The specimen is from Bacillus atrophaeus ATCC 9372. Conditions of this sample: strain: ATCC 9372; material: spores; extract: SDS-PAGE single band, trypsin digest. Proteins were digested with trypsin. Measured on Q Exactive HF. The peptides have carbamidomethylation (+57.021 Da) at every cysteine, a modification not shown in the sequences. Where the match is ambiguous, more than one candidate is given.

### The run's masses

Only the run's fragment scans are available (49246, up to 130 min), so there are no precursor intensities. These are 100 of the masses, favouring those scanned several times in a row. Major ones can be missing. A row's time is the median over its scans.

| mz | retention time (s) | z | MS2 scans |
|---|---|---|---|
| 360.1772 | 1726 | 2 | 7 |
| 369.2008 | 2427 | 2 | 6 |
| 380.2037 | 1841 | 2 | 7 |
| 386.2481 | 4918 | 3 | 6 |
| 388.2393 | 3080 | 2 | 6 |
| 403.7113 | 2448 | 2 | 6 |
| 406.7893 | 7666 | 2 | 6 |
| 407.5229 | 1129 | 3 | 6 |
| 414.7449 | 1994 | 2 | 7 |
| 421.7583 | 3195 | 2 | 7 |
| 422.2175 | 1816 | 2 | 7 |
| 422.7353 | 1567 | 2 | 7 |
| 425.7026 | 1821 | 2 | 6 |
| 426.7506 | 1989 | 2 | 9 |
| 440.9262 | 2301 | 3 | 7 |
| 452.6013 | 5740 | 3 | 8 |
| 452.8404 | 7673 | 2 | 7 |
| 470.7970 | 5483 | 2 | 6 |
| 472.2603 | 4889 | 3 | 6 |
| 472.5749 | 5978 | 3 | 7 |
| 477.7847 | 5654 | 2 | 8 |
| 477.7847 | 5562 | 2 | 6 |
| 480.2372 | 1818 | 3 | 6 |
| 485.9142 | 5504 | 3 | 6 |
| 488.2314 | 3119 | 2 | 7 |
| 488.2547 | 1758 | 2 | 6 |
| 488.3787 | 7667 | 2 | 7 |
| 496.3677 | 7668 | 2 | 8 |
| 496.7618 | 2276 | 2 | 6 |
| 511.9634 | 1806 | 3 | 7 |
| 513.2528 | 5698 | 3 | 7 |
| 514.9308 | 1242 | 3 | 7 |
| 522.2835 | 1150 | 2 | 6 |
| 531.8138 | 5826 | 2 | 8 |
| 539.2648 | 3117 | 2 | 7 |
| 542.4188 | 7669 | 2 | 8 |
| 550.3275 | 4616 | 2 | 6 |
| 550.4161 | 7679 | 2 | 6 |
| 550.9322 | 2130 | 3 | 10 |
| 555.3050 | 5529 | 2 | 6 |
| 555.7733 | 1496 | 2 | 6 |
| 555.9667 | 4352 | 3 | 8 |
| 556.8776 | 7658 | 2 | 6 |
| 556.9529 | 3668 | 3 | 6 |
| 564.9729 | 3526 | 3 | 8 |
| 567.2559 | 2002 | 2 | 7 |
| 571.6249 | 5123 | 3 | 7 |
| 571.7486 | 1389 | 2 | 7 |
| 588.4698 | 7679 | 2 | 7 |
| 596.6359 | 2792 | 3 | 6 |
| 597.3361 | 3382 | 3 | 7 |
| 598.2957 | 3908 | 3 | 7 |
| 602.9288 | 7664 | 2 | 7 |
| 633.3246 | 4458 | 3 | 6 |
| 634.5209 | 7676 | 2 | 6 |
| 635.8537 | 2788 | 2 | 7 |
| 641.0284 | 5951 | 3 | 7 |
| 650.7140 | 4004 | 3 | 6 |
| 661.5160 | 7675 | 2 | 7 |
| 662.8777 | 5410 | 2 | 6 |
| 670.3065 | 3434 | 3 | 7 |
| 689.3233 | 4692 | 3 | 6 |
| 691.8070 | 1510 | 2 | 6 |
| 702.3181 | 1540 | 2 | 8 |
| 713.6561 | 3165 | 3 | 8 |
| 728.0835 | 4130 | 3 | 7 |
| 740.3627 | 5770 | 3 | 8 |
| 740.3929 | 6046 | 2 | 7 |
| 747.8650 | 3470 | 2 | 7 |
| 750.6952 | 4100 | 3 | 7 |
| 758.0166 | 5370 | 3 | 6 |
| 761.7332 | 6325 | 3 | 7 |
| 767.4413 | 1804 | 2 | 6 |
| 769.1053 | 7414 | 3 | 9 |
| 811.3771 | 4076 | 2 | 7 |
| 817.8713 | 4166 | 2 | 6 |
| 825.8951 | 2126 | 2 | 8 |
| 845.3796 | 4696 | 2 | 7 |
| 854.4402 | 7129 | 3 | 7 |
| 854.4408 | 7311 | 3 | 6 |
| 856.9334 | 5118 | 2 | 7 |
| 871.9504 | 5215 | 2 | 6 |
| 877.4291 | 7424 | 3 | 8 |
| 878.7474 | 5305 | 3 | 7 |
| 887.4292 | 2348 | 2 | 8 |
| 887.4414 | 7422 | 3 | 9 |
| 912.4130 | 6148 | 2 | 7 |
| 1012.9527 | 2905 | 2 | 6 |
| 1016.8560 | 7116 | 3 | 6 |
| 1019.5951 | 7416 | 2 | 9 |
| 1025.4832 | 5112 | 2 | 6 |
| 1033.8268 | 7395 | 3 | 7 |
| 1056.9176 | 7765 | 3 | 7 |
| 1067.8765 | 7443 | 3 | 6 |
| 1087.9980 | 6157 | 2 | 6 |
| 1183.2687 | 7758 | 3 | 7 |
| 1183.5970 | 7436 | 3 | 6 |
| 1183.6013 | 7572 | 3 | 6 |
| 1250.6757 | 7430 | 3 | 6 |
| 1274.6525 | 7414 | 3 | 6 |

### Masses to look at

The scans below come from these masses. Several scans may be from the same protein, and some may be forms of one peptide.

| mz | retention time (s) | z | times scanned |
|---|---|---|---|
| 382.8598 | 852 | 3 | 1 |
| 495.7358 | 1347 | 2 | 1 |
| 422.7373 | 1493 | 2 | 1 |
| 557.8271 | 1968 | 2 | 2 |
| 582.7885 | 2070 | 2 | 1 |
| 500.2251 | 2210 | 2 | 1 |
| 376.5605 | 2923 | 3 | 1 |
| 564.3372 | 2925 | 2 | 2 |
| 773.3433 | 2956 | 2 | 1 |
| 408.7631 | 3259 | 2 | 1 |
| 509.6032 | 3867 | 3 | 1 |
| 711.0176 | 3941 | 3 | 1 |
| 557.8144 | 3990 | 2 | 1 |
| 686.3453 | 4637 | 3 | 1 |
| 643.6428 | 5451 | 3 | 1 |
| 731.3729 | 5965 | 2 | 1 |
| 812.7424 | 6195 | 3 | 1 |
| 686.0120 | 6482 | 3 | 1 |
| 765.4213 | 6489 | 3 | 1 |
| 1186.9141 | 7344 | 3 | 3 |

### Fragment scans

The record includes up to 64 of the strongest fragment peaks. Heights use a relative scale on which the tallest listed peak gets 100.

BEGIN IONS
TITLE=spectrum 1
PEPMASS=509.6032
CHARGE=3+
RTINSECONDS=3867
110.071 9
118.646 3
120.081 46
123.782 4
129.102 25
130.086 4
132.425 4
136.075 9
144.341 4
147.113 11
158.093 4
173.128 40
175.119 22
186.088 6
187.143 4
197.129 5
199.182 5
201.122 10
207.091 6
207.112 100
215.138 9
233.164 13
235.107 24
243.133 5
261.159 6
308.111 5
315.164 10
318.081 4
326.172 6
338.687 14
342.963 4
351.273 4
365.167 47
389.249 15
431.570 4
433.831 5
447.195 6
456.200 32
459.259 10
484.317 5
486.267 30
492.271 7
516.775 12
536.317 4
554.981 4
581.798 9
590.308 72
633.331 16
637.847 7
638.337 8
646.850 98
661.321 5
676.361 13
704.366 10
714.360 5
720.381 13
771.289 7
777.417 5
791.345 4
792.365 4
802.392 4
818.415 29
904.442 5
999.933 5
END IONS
Candidates, best first:
1. SFLFDREKDTLR	0.99
From: UPF0354 protein BATR1942_12720 (BATR1942_12720, A0ABN3ZEP5)
Peaks accounted for:
mz,ion
175.12,y1
389.25,y3
459.26,y7^2+
516.78,y8^2+
590.31,y9^2+
646.85,y10^2+
431.57,y10^3+
720.38,y11^2+
235.11,b2
158.09,y1-17
486.27,y4-18
581.80,y9-17^2+
637.85,y10-18^2+
638.34,y10-17^2+
207.11,a2
187.14,int TL-28
197.13,int TL-18
215.14,int TL
233.16,int FL-28
261.16,int FL
120.08,Imm-F
Probable second peptide in the scan: SINAFPVDR (2+, m/z 509.77): b2 201.12, b3 315.16, y5 633.33, y6 704.37, y7 818.42

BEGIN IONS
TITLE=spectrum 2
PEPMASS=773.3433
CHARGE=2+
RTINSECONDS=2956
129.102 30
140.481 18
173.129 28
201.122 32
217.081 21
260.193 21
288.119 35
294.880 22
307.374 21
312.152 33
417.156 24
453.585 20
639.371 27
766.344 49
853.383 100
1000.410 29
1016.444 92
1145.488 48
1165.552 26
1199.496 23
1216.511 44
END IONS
Candidates, best first:
1. ISEAEYSGYREGAN	0.99
From: Inhibitor of the autophosphorylation reaction of KinA (BATR1942_20755, A0ABM5M4H5)
Peaks accounted for:
mz,ion
766.34,y7
853.38,y8
1016.44,y9
1145.49,y10
1216.51,y11
201.12,b2
1000.41,b9
1199.50,y11-17
312.15,b3-18
173.13,a2
217.08,int SE
288.12,int SEA
417.16,int SEAE

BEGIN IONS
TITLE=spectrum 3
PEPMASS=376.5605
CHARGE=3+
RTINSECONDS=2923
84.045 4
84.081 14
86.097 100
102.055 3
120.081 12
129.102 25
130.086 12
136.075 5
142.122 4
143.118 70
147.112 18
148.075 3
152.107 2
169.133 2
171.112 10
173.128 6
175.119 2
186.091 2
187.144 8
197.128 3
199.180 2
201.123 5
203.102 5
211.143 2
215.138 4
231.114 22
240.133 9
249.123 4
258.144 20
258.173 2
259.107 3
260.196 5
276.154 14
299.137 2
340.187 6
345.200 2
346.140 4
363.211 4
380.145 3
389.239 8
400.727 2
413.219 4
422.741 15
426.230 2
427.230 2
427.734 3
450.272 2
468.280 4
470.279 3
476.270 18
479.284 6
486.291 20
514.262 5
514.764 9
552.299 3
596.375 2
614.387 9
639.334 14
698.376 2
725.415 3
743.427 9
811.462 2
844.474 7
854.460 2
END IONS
Candidates, best first:
1. GLLTEKPLEK	0.99
From: NADPH-dependent aldo-keto reductase (BATR1942_10100, A0ABM5LYE0)
Peaks accounted for:
mz,ion
147.11,y1
276.15,y2
389.24,y3
486.29,y4
614.39,y5
743.43,y6
844.47,y7
422.74,y7^2+
479.28,y8^2+
171.11,b2
129.10,y1-18
130.09,y1-17
258.14,y2-18
468.28,y4-18
596.38,y5-18
725.42,y6-18
363.21,y6-18^2+
470.28,y8-18^2+
143.12,a2
187.14,int LT-28
197.13,int LT-18
211.14,int PL
215.14,int LT
340.19,int PLE
84.05,Imm-E-18
84.08,Imm-K-17
86.10,Imm-L/I
102.06,Imm-E

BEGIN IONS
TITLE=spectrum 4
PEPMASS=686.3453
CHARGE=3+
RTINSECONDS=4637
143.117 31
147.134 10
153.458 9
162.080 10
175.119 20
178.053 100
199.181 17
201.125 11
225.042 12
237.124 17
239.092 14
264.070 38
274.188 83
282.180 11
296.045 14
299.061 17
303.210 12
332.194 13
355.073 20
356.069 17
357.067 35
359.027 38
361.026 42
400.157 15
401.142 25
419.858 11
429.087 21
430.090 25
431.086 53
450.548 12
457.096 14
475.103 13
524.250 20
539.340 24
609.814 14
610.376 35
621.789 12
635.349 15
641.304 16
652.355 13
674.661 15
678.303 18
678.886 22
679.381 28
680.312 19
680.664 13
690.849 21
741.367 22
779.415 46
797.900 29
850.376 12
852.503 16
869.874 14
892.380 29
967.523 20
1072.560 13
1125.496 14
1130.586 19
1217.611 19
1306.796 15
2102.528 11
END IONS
Candidates, best first:
1. QNGYLTYSYDELAHVRK	0.90
From: NADPH-dependent aldo-keto reductase (BATR1942_10100, A0ABM5LYE0)
Peaks accounted for:
mz,ion
303.21,y2
539.34,y4
610.38,y5
852.50,y7
967.52,y8
1130.59,y9
1217.61,y10
690.85,y11^2+
741.37,y12^2+
797.90,y13^2+
680.66,precursor-17^3+

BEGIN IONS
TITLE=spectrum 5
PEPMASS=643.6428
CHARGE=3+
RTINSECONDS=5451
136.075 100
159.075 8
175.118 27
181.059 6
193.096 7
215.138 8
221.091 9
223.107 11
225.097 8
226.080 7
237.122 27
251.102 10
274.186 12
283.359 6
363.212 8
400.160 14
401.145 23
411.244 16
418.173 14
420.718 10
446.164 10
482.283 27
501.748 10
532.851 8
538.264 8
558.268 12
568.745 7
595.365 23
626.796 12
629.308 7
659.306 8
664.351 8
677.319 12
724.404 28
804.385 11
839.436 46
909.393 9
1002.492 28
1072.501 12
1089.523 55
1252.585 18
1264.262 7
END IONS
Against scan 4, this peptide measures about 128.11 Da lighter. Moved by the same mass, divided by the ion's charge: that scan's y7 to 724.40 (y6 here), y9 to 1002.49 (y8 here), y10 to 1089.52 (y9 here), y11^2+ to 626.80 (y10^2+ here).
Candidates, best first:
1. QNGYLTYSYDELAHVR	0.99
From: NADPH-dependent aldo-keto reductase (BATR1942_10100, A0ABM5LYE0)
Peaks accounted for:
mz,ion
175.12,y1
274.19,y2
411.24,y3
482.28,y4
595.37,y5
724.40,y6
839.44,y7
1002.49,y8
501.75,y8^2+
1089.52,y9
1252.59,y10
626.80,y10^2+
677.32,b6
1072.50,y9-17
225.10,b2-18
226.08,b2-17
446.16,b4-17
558.27,b5-18
659.31,b6-18
909.39,b8-18
193.10,int GY-28
215.14,int LT
221.09,int GY
223.11,int YS-28
251.10,int YS
136.08,Imm-Y

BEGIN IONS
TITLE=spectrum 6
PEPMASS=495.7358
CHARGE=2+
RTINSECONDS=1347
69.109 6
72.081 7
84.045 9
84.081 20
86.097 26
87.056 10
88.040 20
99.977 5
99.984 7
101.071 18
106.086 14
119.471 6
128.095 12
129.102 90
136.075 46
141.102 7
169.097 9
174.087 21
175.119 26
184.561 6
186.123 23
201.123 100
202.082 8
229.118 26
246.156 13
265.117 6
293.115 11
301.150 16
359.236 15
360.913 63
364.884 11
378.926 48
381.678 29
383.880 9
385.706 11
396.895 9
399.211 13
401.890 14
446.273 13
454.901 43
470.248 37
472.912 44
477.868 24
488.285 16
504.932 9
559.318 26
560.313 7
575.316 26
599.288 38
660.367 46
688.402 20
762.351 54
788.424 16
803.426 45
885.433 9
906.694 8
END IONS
Candidates, best first:
1. DIYEAHRS	0.99
From: NADPH-dependent aldo-keto reductase (BATR1942_10100, A0ABM5LYE0)
Peaks accounted for:
mz,ion
399.21,y3
470.25,y4
599.29,y5
762.35,y6
381.68,y6^2+
229.12,b2
885.43,b7
88.04,a1
201.12,a2
84.05,Imm-E-18
86.10,Imm-L/I
136.08,Imm-Y
Probable second peptide in the scan: NSQTAEIAR (2+, m/z 495.25): y1 175.12, b2 202.08, y2 246.16, y3 359.24, y4 488.29, y5 559.32, y6 660.37, y7 788.42

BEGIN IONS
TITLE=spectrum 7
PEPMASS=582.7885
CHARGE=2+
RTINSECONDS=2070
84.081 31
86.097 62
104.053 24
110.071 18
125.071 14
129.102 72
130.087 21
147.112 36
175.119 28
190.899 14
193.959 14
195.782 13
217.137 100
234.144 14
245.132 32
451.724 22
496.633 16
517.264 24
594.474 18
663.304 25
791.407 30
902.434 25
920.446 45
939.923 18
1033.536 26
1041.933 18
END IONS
Candidates, best first:
1. MLEKENWSK	0.99
From: UPF0354 protein BATR1942_12720 (BATR1942_12720, A0ABN3ZEP5)
Peaks accounted for:
mz,ion
147.11,y1
234.14,y2
663.30,y5
791.41,y6
920.45,y7
1033.54,y8
517.26,y8^2+
245.13,b2
129.10,y1-18
130.09,y1-17
902.43,y7-18
451.72,y7-18^2+
217.14,a2
84.08,Imm-K-17
86.10,Imm-L/I
104.05,Imm-M

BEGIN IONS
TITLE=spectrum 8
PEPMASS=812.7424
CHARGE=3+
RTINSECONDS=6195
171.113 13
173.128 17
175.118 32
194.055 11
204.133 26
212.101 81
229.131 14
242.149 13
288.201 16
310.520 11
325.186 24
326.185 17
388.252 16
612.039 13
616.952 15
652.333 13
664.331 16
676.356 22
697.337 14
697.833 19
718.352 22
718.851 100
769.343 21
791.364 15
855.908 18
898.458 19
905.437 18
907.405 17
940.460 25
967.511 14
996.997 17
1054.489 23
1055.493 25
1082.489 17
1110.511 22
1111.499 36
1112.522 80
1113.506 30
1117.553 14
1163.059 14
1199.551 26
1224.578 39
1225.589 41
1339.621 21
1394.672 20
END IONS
Candidates, best first:
1. LGASDLAVSEVGLGCMSLGTEKNK	0.90
From: NADPH-dependent aldo-keto reductase (BATR1942_10100, A0ABM5LYE0)
Peaks accounted for:
mz,ion
676.36,y6
1224.58,y11
1394.67,y13
697.83,y13^2+
940.46,y18^2+
997.00,y19^2+
171.11,b2
242.15,b3
1225.59,y11 M+1

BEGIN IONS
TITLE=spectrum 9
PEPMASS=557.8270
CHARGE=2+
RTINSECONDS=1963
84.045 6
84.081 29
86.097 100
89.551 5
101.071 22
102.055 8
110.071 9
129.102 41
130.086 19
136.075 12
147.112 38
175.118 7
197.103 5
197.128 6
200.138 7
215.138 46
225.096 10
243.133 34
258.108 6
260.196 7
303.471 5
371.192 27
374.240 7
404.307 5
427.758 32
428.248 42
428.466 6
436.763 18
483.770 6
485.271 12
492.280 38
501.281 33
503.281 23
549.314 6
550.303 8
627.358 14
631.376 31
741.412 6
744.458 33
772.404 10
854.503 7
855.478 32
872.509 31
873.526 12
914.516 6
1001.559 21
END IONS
Candidates, best first:
1. IEQLKENIK	0.99
From: NADPH-dependent aldo-keto reductase (BATR1942_10100, A0ABM5LYE0)
Peaks accounted for:
mz,ion
147.11,y1
260.20,y2
374.24,y3
503.28,y4
631.38,y5
744.46,y6
872.51,y7
436.76,y7^2+
1001.56,y8
501.28,y8^2+
243.13,b2
371.19,b3
741.41,b6
129.10,y1-18
130.09,y1-17
485.27,y4-18
854.50,y7-18
427.76,y7-18^2+
428.25,y7-17^2+
492.28,y8-18^2+
215.14,a2
549.31,precursor-17^2+
258.11,int EQ
84.05,Imm-E-18
84.08,Imm-K-17
86.10,Imm-L/I
101.07,Imm-Q
102.06,Imm-E

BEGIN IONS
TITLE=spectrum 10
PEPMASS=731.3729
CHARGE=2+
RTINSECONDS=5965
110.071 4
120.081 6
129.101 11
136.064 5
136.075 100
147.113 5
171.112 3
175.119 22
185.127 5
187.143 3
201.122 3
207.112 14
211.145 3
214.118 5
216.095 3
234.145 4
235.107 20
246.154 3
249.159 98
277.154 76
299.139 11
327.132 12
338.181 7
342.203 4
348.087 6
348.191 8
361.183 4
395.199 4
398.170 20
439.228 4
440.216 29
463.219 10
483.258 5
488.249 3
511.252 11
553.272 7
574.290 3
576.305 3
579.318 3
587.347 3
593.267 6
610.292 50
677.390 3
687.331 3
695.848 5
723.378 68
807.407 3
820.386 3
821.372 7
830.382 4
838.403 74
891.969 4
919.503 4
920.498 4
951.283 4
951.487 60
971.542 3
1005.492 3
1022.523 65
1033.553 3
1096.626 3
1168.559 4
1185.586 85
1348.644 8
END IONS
Candidates, best first:
1. IYYALDLGNTYR	0.99
From: UPF0354 protein BATR1942_12720 (BATR1942_12720, A0ABN3ZEP5)
Peaks accounted for:
mz,ion
175.12,y1
338.18,y2
439.23,y3
553.27,y4
610.29,y5
723.38,y6
838.40,y7
951.49,y8
1022.52,y9
1185.59,y10
1348.64,y11
277.15,b2
440.22,b3
511.25,b4
593.27,y5-17
820.39,y7-18
821.37,y7-17
1168.56,y10-17
1005.49,b9-18
249.16,a2
483.26,a4
171.11,int LG
185.13,int AL
207.11,int YA-28
216.10,int NT
235.11,int YA
299.14,int YY-28
327.13,int YY
342.20,int LDL
348.19,int YAL
398.17,int YYA
463.22,int YALD
136.08,Imm-Y

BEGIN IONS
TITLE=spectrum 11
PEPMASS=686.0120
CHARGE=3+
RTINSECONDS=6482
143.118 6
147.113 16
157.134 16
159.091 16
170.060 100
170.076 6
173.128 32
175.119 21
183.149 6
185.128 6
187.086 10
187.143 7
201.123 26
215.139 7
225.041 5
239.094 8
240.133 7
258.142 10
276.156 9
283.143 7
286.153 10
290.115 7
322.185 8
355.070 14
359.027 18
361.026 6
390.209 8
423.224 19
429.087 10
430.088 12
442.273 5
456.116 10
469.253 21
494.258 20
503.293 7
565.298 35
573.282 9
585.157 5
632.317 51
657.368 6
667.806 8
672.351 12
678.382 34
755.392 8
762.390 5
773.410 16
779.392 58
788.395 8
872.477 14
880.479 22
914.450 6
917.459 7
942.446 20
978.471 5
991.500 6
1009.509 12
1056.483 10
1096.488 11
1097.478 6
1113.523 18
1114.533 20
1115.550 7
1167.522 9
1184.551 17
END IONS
Candidates, best first:
1. TVVKEDTVAGNYFYFFR	0.99
From: UPF0354 protein BATR1942_12720 (BATR1942_12720, A0ABN3ZEP5)
Peaks accounted for:
mz,ion
175.12,y1
322.19,y2
469.25,y3
632.32,y4
779.39,y5
942.45,y6
1056.48,y7
1113.52,y8
1184.55,y9
201.12,b2
672.35,b6
773.41,b7
872.48,b8
1096.49,y8-17
1167.52,y9-17
755.39,b7-18
173.13,a2
1114.53,y8 M+1

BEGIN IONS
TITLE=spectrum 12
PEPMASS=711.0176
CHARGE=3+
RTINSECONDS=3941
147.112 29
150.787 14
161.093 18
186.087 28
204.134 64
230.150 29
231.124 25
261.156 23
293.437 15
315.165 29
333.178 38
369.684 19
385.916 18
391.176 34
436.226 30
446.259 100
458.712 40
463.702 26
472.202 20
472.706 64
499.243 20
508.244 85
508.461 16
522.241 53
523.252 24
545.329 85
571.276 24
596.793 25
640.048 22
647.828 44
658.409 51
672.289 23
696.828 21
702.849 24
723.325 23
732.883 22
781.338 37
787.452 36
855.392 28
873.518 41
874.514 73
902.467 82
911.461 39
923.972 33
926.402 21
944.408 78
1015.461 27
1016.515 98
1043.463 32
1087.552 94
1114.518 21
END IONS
Candidates, best first:
1. STKHPDDYVANDELVLEGK at M+1	0.99
From: DUF2577 domain-containing protein (BATR1942_06425, A0ABM5LWK1)
Peaks accounted for:
mz,ion
147.11,y1
204.13,y2
333.18,y3
446.26,y4
545.33,y5
658.41,y6
787.45,y7
902.47,y8
1016.52,y9
1087.55,y10
781.34,b7
391.18,b7^2+
944.41,b8
472.71,b8^2+
1043.46,b9
522.24,b9^2+
1114.52,b10
672.29,b12^2+
315.17,y3-18
436.23,b4-18
926.40,b8-18
463.70,b8-18^2+
161.09,a2
186.09,int AN
230.15,int TK
472.20,int NDEL

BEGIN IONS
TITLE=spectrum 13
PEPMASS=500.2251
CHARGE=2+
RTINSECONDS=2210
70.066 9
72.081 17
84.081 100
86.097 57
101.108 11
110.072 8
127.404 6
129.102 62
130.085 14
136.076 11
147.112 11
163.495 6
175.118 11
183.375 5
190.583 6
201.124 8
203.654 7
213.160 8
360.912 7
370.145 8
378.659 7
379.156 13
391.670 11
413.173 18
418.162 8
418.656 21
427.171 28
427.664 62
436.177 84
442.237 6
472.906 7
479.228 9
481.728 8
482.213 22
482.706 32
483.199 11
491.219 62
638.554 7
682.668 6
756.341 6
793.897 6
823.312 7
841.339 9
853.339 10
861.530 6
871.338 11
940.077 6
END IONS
Candidates, best first: no peptide assigned

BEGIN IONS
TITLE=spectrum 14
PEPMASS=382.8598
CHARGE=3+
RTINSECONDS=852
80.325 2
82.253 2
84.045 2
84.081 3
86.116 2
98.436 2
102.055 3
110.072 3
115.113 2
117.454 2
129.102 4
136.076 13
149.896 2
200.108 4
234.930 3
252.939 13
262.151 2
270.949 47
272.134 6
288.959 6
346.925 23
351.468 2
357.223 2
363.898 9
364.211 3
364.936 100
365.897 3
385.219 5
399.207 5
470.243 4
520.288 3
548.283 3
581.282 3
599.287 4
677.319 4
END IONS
Against scan 6, this peptide measures about 156.10 Da heavier. The peaks in common include scan 6's y3, y4 and y5. Shifted by that mass: scan 6's b2 to 385.22 (b3 here).
Candidates, best first:
1. RDIYEAHRS	0.99
From: NADPH-dependent aldo-keto reductase (BATR1942_10100, A0ABM5LYE0)
Peaks accounted for:
mz,ion
262.15,y2
399.21,y3
200.11,y3^2+
470.24,y4
599.29,y5
272.13,b2
385.22,b3
548.28,b4
677.32,b5
581.28,y5-18
357.22,a3
520.29,a4
84.05,Imm-E-18
102.06,Imm-E
110.07,Imm-H
136.08,Imm-Y

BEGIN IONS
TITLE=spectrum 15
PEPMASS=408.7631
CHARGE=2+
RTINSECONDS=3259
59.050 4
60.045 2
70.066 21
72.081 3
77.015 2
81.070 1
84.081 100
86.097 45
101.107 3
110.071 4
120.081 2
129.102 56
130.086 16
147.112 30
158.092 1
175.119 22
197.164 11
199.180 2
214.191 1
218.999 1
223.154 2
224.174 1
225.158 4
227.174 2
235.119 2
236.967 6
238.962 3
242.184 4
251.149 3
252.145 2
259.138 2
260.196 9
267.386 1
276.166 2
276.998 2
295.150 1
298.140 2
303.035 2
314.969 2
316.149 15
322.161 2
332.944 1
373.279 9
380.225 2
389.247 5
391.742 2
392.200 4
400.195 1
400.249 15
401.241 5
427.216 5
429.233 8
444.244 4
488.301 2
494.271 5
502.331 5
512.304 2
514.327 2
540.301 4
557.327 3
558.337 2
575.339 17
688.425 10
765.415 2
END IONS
Candidates, best first:
1. KLSDLLK	0.99
From: UPF0354 protein BATR1942_12720 (BATR1942_12720, A0ABN3ZEP5)
Peaks accounted for:
mz,ion
147.11,y1
260.20,y2
373.28,y3
488.30,y4
575.34,y5
688.43,y6
242.18,b2
444.24,b4
557.33,b5
129.10,y1-18
130.09,y1-17
224.17,b2-18
225.16,b2-17
427.22,b4-17
540.30,b5-17
101.11,a1
214.19,a2
400.25,precursor-17^2+
298.14,int LSD-18
316.15,int LSD
429.23,int LSDL
60.05,Imm-S
84.08,Imm-K-17
86.10,Imm-L/I

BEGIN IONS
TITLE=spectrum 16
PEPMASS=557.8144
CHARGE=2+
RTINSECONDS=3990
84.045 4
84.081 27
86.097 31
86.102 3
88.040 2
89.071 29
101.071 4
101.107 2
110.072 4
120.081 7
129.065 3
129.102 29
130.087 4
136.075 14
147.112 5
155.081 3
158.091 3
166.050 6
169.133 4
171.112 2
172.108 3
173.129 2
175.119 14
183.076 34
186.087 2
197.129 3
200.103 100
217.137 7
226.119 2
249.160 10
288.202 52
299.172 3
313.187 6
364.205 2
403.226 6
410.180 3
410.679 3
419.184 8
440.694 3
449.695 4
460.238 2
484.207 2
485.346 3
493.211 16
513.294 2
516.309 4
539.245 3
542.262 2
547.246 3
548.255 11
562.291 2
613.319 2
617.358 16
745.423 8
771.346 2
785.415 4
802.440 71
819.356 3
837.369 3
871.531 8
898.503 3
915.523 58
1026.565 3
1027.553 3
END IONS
Candidates, best first:
1. AQIGQTLDIR	0.99
From: DUF2577 domain-containing protein (BATR1942_06425, A0ABM5LWK1)
Peaks accounted for:
mz,ion
175.12,y1
288.20,y2
403.23,y3
516.31,y4
617.36,y5
745.42,y6
802.44,y7
915.52,y8
200.10,b2
313.19,b3
158.09,y1-17
364.21,y6-18^2+
785.42,y7-17
898.50,y8-17
1026.57,y9-17
513.29,y9-18^2+
183.08,b2-17
172.11,a2
171.11,int IG
186.09,int GQ
299.17,int QIG
84.05,Imm-Q-17
86.10,Imm-L/I
88.04,Imm-D
101.07,Imm-Q

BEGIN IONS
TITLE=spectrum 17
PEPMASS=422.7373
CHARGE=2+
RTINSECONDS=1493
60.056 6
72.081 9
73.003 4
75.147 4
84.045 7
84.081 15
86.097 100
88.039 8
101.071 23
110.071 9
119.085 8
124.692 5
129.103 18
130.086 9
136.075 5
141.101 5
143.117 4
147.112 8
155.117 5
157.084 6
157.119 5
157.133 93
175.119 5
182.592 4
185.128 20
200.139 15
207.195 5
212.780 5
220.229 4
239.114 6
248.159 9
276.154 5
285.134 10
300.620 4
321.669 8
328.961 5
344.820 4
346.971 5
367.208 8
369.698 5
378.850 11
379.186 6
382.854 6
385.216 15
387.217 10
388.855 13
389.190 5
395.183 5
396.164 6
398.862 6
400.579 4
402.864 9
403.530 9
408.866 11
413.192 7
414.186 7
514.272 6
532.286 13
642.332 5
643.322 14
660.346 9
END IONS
Candidates, best first:
1. ALQFHTK	0.99
From: NADPH-dependent aldo-keto reductase (BATR1942_10100, A0ABM5LYE0)
Peaks accounted for:
mz,ion
147.11,y1
248.16,y2
385.22,y3
532.29,y4
660.35,y5
387.22,y6^2+
185.13,b2
129.10,y1-18
130.09,y1-17
367.21,y3-18
514.27,y4-18
642.33,y5-18
643.32,y5-17
321.67,y5-18^2+
157.13,a2
239.11,int HT
285.13,int FH
413.19,int QFH
84.05,Imm-Q-17
84.08,Imm-K-17
86.10,Imm-L/I
101.07,Imm-Q
110.07,Imm-H

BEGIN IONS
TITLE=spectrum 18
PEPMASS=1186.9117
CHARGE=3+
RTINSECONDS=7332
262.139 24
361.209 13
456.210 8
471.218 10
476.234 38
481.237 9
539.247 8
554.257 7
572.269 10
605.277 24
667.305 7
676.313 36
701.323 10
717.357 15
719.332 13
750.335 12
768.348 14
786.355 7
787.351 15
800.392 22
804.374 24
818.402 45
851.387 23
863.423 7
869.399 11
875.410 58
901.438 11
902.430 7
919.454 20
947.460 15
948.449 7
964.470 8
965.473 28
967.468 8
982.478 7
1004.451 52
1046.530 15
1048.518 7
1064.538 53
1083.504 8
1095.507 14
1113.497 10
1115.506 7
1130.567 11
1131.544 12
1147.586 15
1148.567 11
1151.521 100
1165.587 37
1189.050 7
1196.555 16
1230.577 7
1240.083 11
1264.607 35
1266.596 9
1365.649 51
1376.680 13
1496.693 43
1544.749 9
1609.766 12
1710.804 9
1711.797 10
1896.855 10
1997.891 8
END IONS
Candidates, best first: none found

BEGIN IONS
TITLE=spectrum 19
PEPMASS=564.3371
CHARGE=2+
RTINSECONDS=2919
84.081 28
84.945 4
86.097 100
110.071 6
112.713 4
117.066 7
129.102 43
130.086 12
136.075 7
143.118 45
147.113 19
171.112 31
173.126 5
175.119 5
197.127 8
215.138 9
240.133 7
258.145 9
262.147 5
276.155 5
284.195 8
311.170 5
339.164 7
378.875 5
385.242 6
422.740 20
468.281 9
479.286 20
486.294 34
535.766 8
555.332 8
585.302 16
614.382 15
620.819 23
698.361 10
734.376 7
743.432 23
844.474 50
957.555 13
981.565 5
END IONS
Same neutral mass as scan 3, at another charge and at about the same time. Recurring here: scan 3's y1, y2, y4, y5, y6, y7, y7^2+ and y8^2+.
Candidates, best first:
1. GLLTEKPLEK	0.99
From: NADPH-dependent aldo-keto reductase (BATR1942_10100, A0ABM5LYE0)
Peaks accounted for:
mz,ion
147.11,y1
276.16,y2
486.29,y4
614.38,y5
743.43,y6
844.47,y7
422.74,y7^2+
957.56,y8
479.29,y8^2+
171.11,b2
284.20,b3
385.24,b4
981.57,b9
129.10,y1-18
130.09,y1-17
258.15,y2-18
468.28,y4-18
143.12,a2
555.33,precursor-18^2+
197.13,int LT-18
215.14,int LT
84.08,Imm-K-17
86.10,Imm-L/I

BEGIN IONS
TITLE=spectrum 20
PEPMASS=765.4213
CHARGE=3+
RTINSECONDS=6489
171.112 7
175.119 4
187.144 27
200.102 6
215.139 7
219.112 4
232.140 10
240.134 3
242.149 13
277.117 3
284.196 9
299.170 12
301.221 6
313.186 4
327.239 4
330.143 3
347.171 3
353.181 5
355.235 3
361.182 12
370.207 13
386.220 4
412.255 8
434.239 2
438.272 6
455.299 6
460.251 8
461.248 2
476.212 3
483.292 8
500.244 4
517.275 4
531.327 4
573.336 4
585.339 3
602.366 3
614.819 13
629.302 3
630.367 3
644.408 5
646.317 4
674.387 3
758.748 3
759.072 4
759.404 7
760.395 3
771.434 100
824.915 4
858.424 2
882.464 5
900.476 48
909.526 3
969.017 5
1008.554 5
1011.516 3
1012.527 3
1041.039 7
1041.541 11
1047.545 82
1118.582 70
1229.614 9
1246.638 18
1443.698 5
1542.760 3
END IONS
Candidates, best first:
1. RPEEWLSLLEEHQISVVAR at M+3	0.50
2. LGEGVKELGGLAVVGTERHESR at M+1	0.05
More than one sequence is compatible with the scan.
From: NADPH-dependent aldo-keto reductase (BATR1942_10100, A0ABM5LYE0), if the peptide is right
Peaks accounted for under the best match:
mz,ion
175.12,y1
531.33,y5
644.41,y6
909.53,y8
1011.52,b8
1012.53,b8 M+1

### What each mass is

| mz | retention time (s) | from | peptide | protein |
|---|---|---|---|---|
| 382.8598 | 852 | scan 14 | RDIYEAHRS | NADPH-dependent aldo-keto reductase (A0ABM5LYE0) |
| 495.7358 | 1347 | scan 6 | DIYEAHRS | NADPH-dependent aldo-keto reductase (A0ABM5LYE0) |
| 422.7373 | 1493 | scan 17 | ALQFHTK | NADPH-dependent aldo-keto reductase (A0ABM5LYE0) |
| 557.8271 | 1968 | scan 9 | IEQLKENIK | NADPH-dependent aldo-keto reductase (A0ABM5LYE0) |
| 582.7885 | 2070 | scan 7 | MLEKENWSK | UPF0354 protein BATR1942_12720 (A0ABN3ZEP5) |
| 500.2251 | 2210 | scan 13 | unassigned | - |
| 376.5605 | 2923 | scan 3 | GLLTEKPLEK | NADPH-dependent aldo-keto reductase (A0ABM5LYE0) |
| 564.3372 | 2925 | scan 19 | GLLTEKPLEK | NADPH-dependent aldo-keto reductase (A0ABM5LYE0) |
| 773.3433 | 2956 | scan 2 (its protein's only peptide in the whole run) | ISEAEYSGYREGAN | Inhibitor of the autophosphorylation reaction of KinA (A0ABM5M4H5) (rests on one peptide) |
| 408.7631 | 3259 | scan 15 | KLSDLLK | UPF0354 protein BATR1942_12720 (A0ABN3ZEP5) |
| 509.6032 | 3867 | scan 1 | SFLFDREKDTLR | UPF0354 protein BATR1942_12720 (A0ABN3ZEP5) |
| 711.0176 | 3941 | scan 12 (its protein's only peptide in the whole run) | STKHPDDYVANDELVLEGK at M+1 | DUF2577 domain-containing protein (A0ABM5LWK1) (rests on one peptide) |
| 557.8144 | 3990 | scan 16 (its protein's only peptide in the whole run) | AQIGQTLDIR | DUF2577 domain-containing protein (A0ABM5LWK1) (rests on one peptide) |
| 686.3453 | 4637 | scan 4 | QNGYLTYSYDELAHVRK | NADPH-dependent aldo-keto reductase (A0ABM5LYE0) |
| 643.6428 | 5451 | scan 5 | QNGYLTYSYDELAHVR | NADPH-dependent aldo-keto reductase (A0ABM5LYE0) |
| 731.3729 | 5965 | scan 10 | IYYALDLGNTYR | UPF0354 protein BATR1942_12720 (A0ABN3ZEP5) |
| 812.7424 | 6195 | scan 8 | LGASDLAVSEVGLGCMSLGTEKNK | NADPH-dependent aldo-keto reductase (A0ABM5LYE0) |
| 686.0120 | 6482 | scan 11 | TVVKEDTVAGNYFYFFR | UPF0354 protein BATR1942_12720 (A0ABN3ZEP5) |
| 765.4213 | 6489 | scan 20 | RPEEWLSLLEEHQISVVAR at M+3 (uncertain) | NADPH-dependent aldo-keto reductase (A0ABM5LYE0), if the peptide is right |
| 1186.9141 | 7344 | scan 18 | unassigned | - |

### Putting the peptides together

- Scans 1, 7, 10, 11 and 15: 5 peptides of UPF0354 protein BATR1942_12720 (BATR1942_12720, A0ABN3ZEP5). These scans cover residues 7-13, 22-33, 120-131, 137-145 and 161-177 of its 269 residues.
- Scans 3, 4, 5, 6, 8, 9, 14, 17 and 19: 8 peptides of NADPH-dependent aldo-keto reductase (BATR1942_10100, A0ABM5LYE0). These scans cover residues 6-29, 202-211, 218-234, 269-277 and 291-306 of its 306 residues. Scan 20 may belong here too.
- Scans 12 and 16: 2 peptides of DUF2577 domain-containing protein (BATR1942_06425, A0ABM5LWK1). These scans cover residues 14-23 and 51-69 of its 119 residues.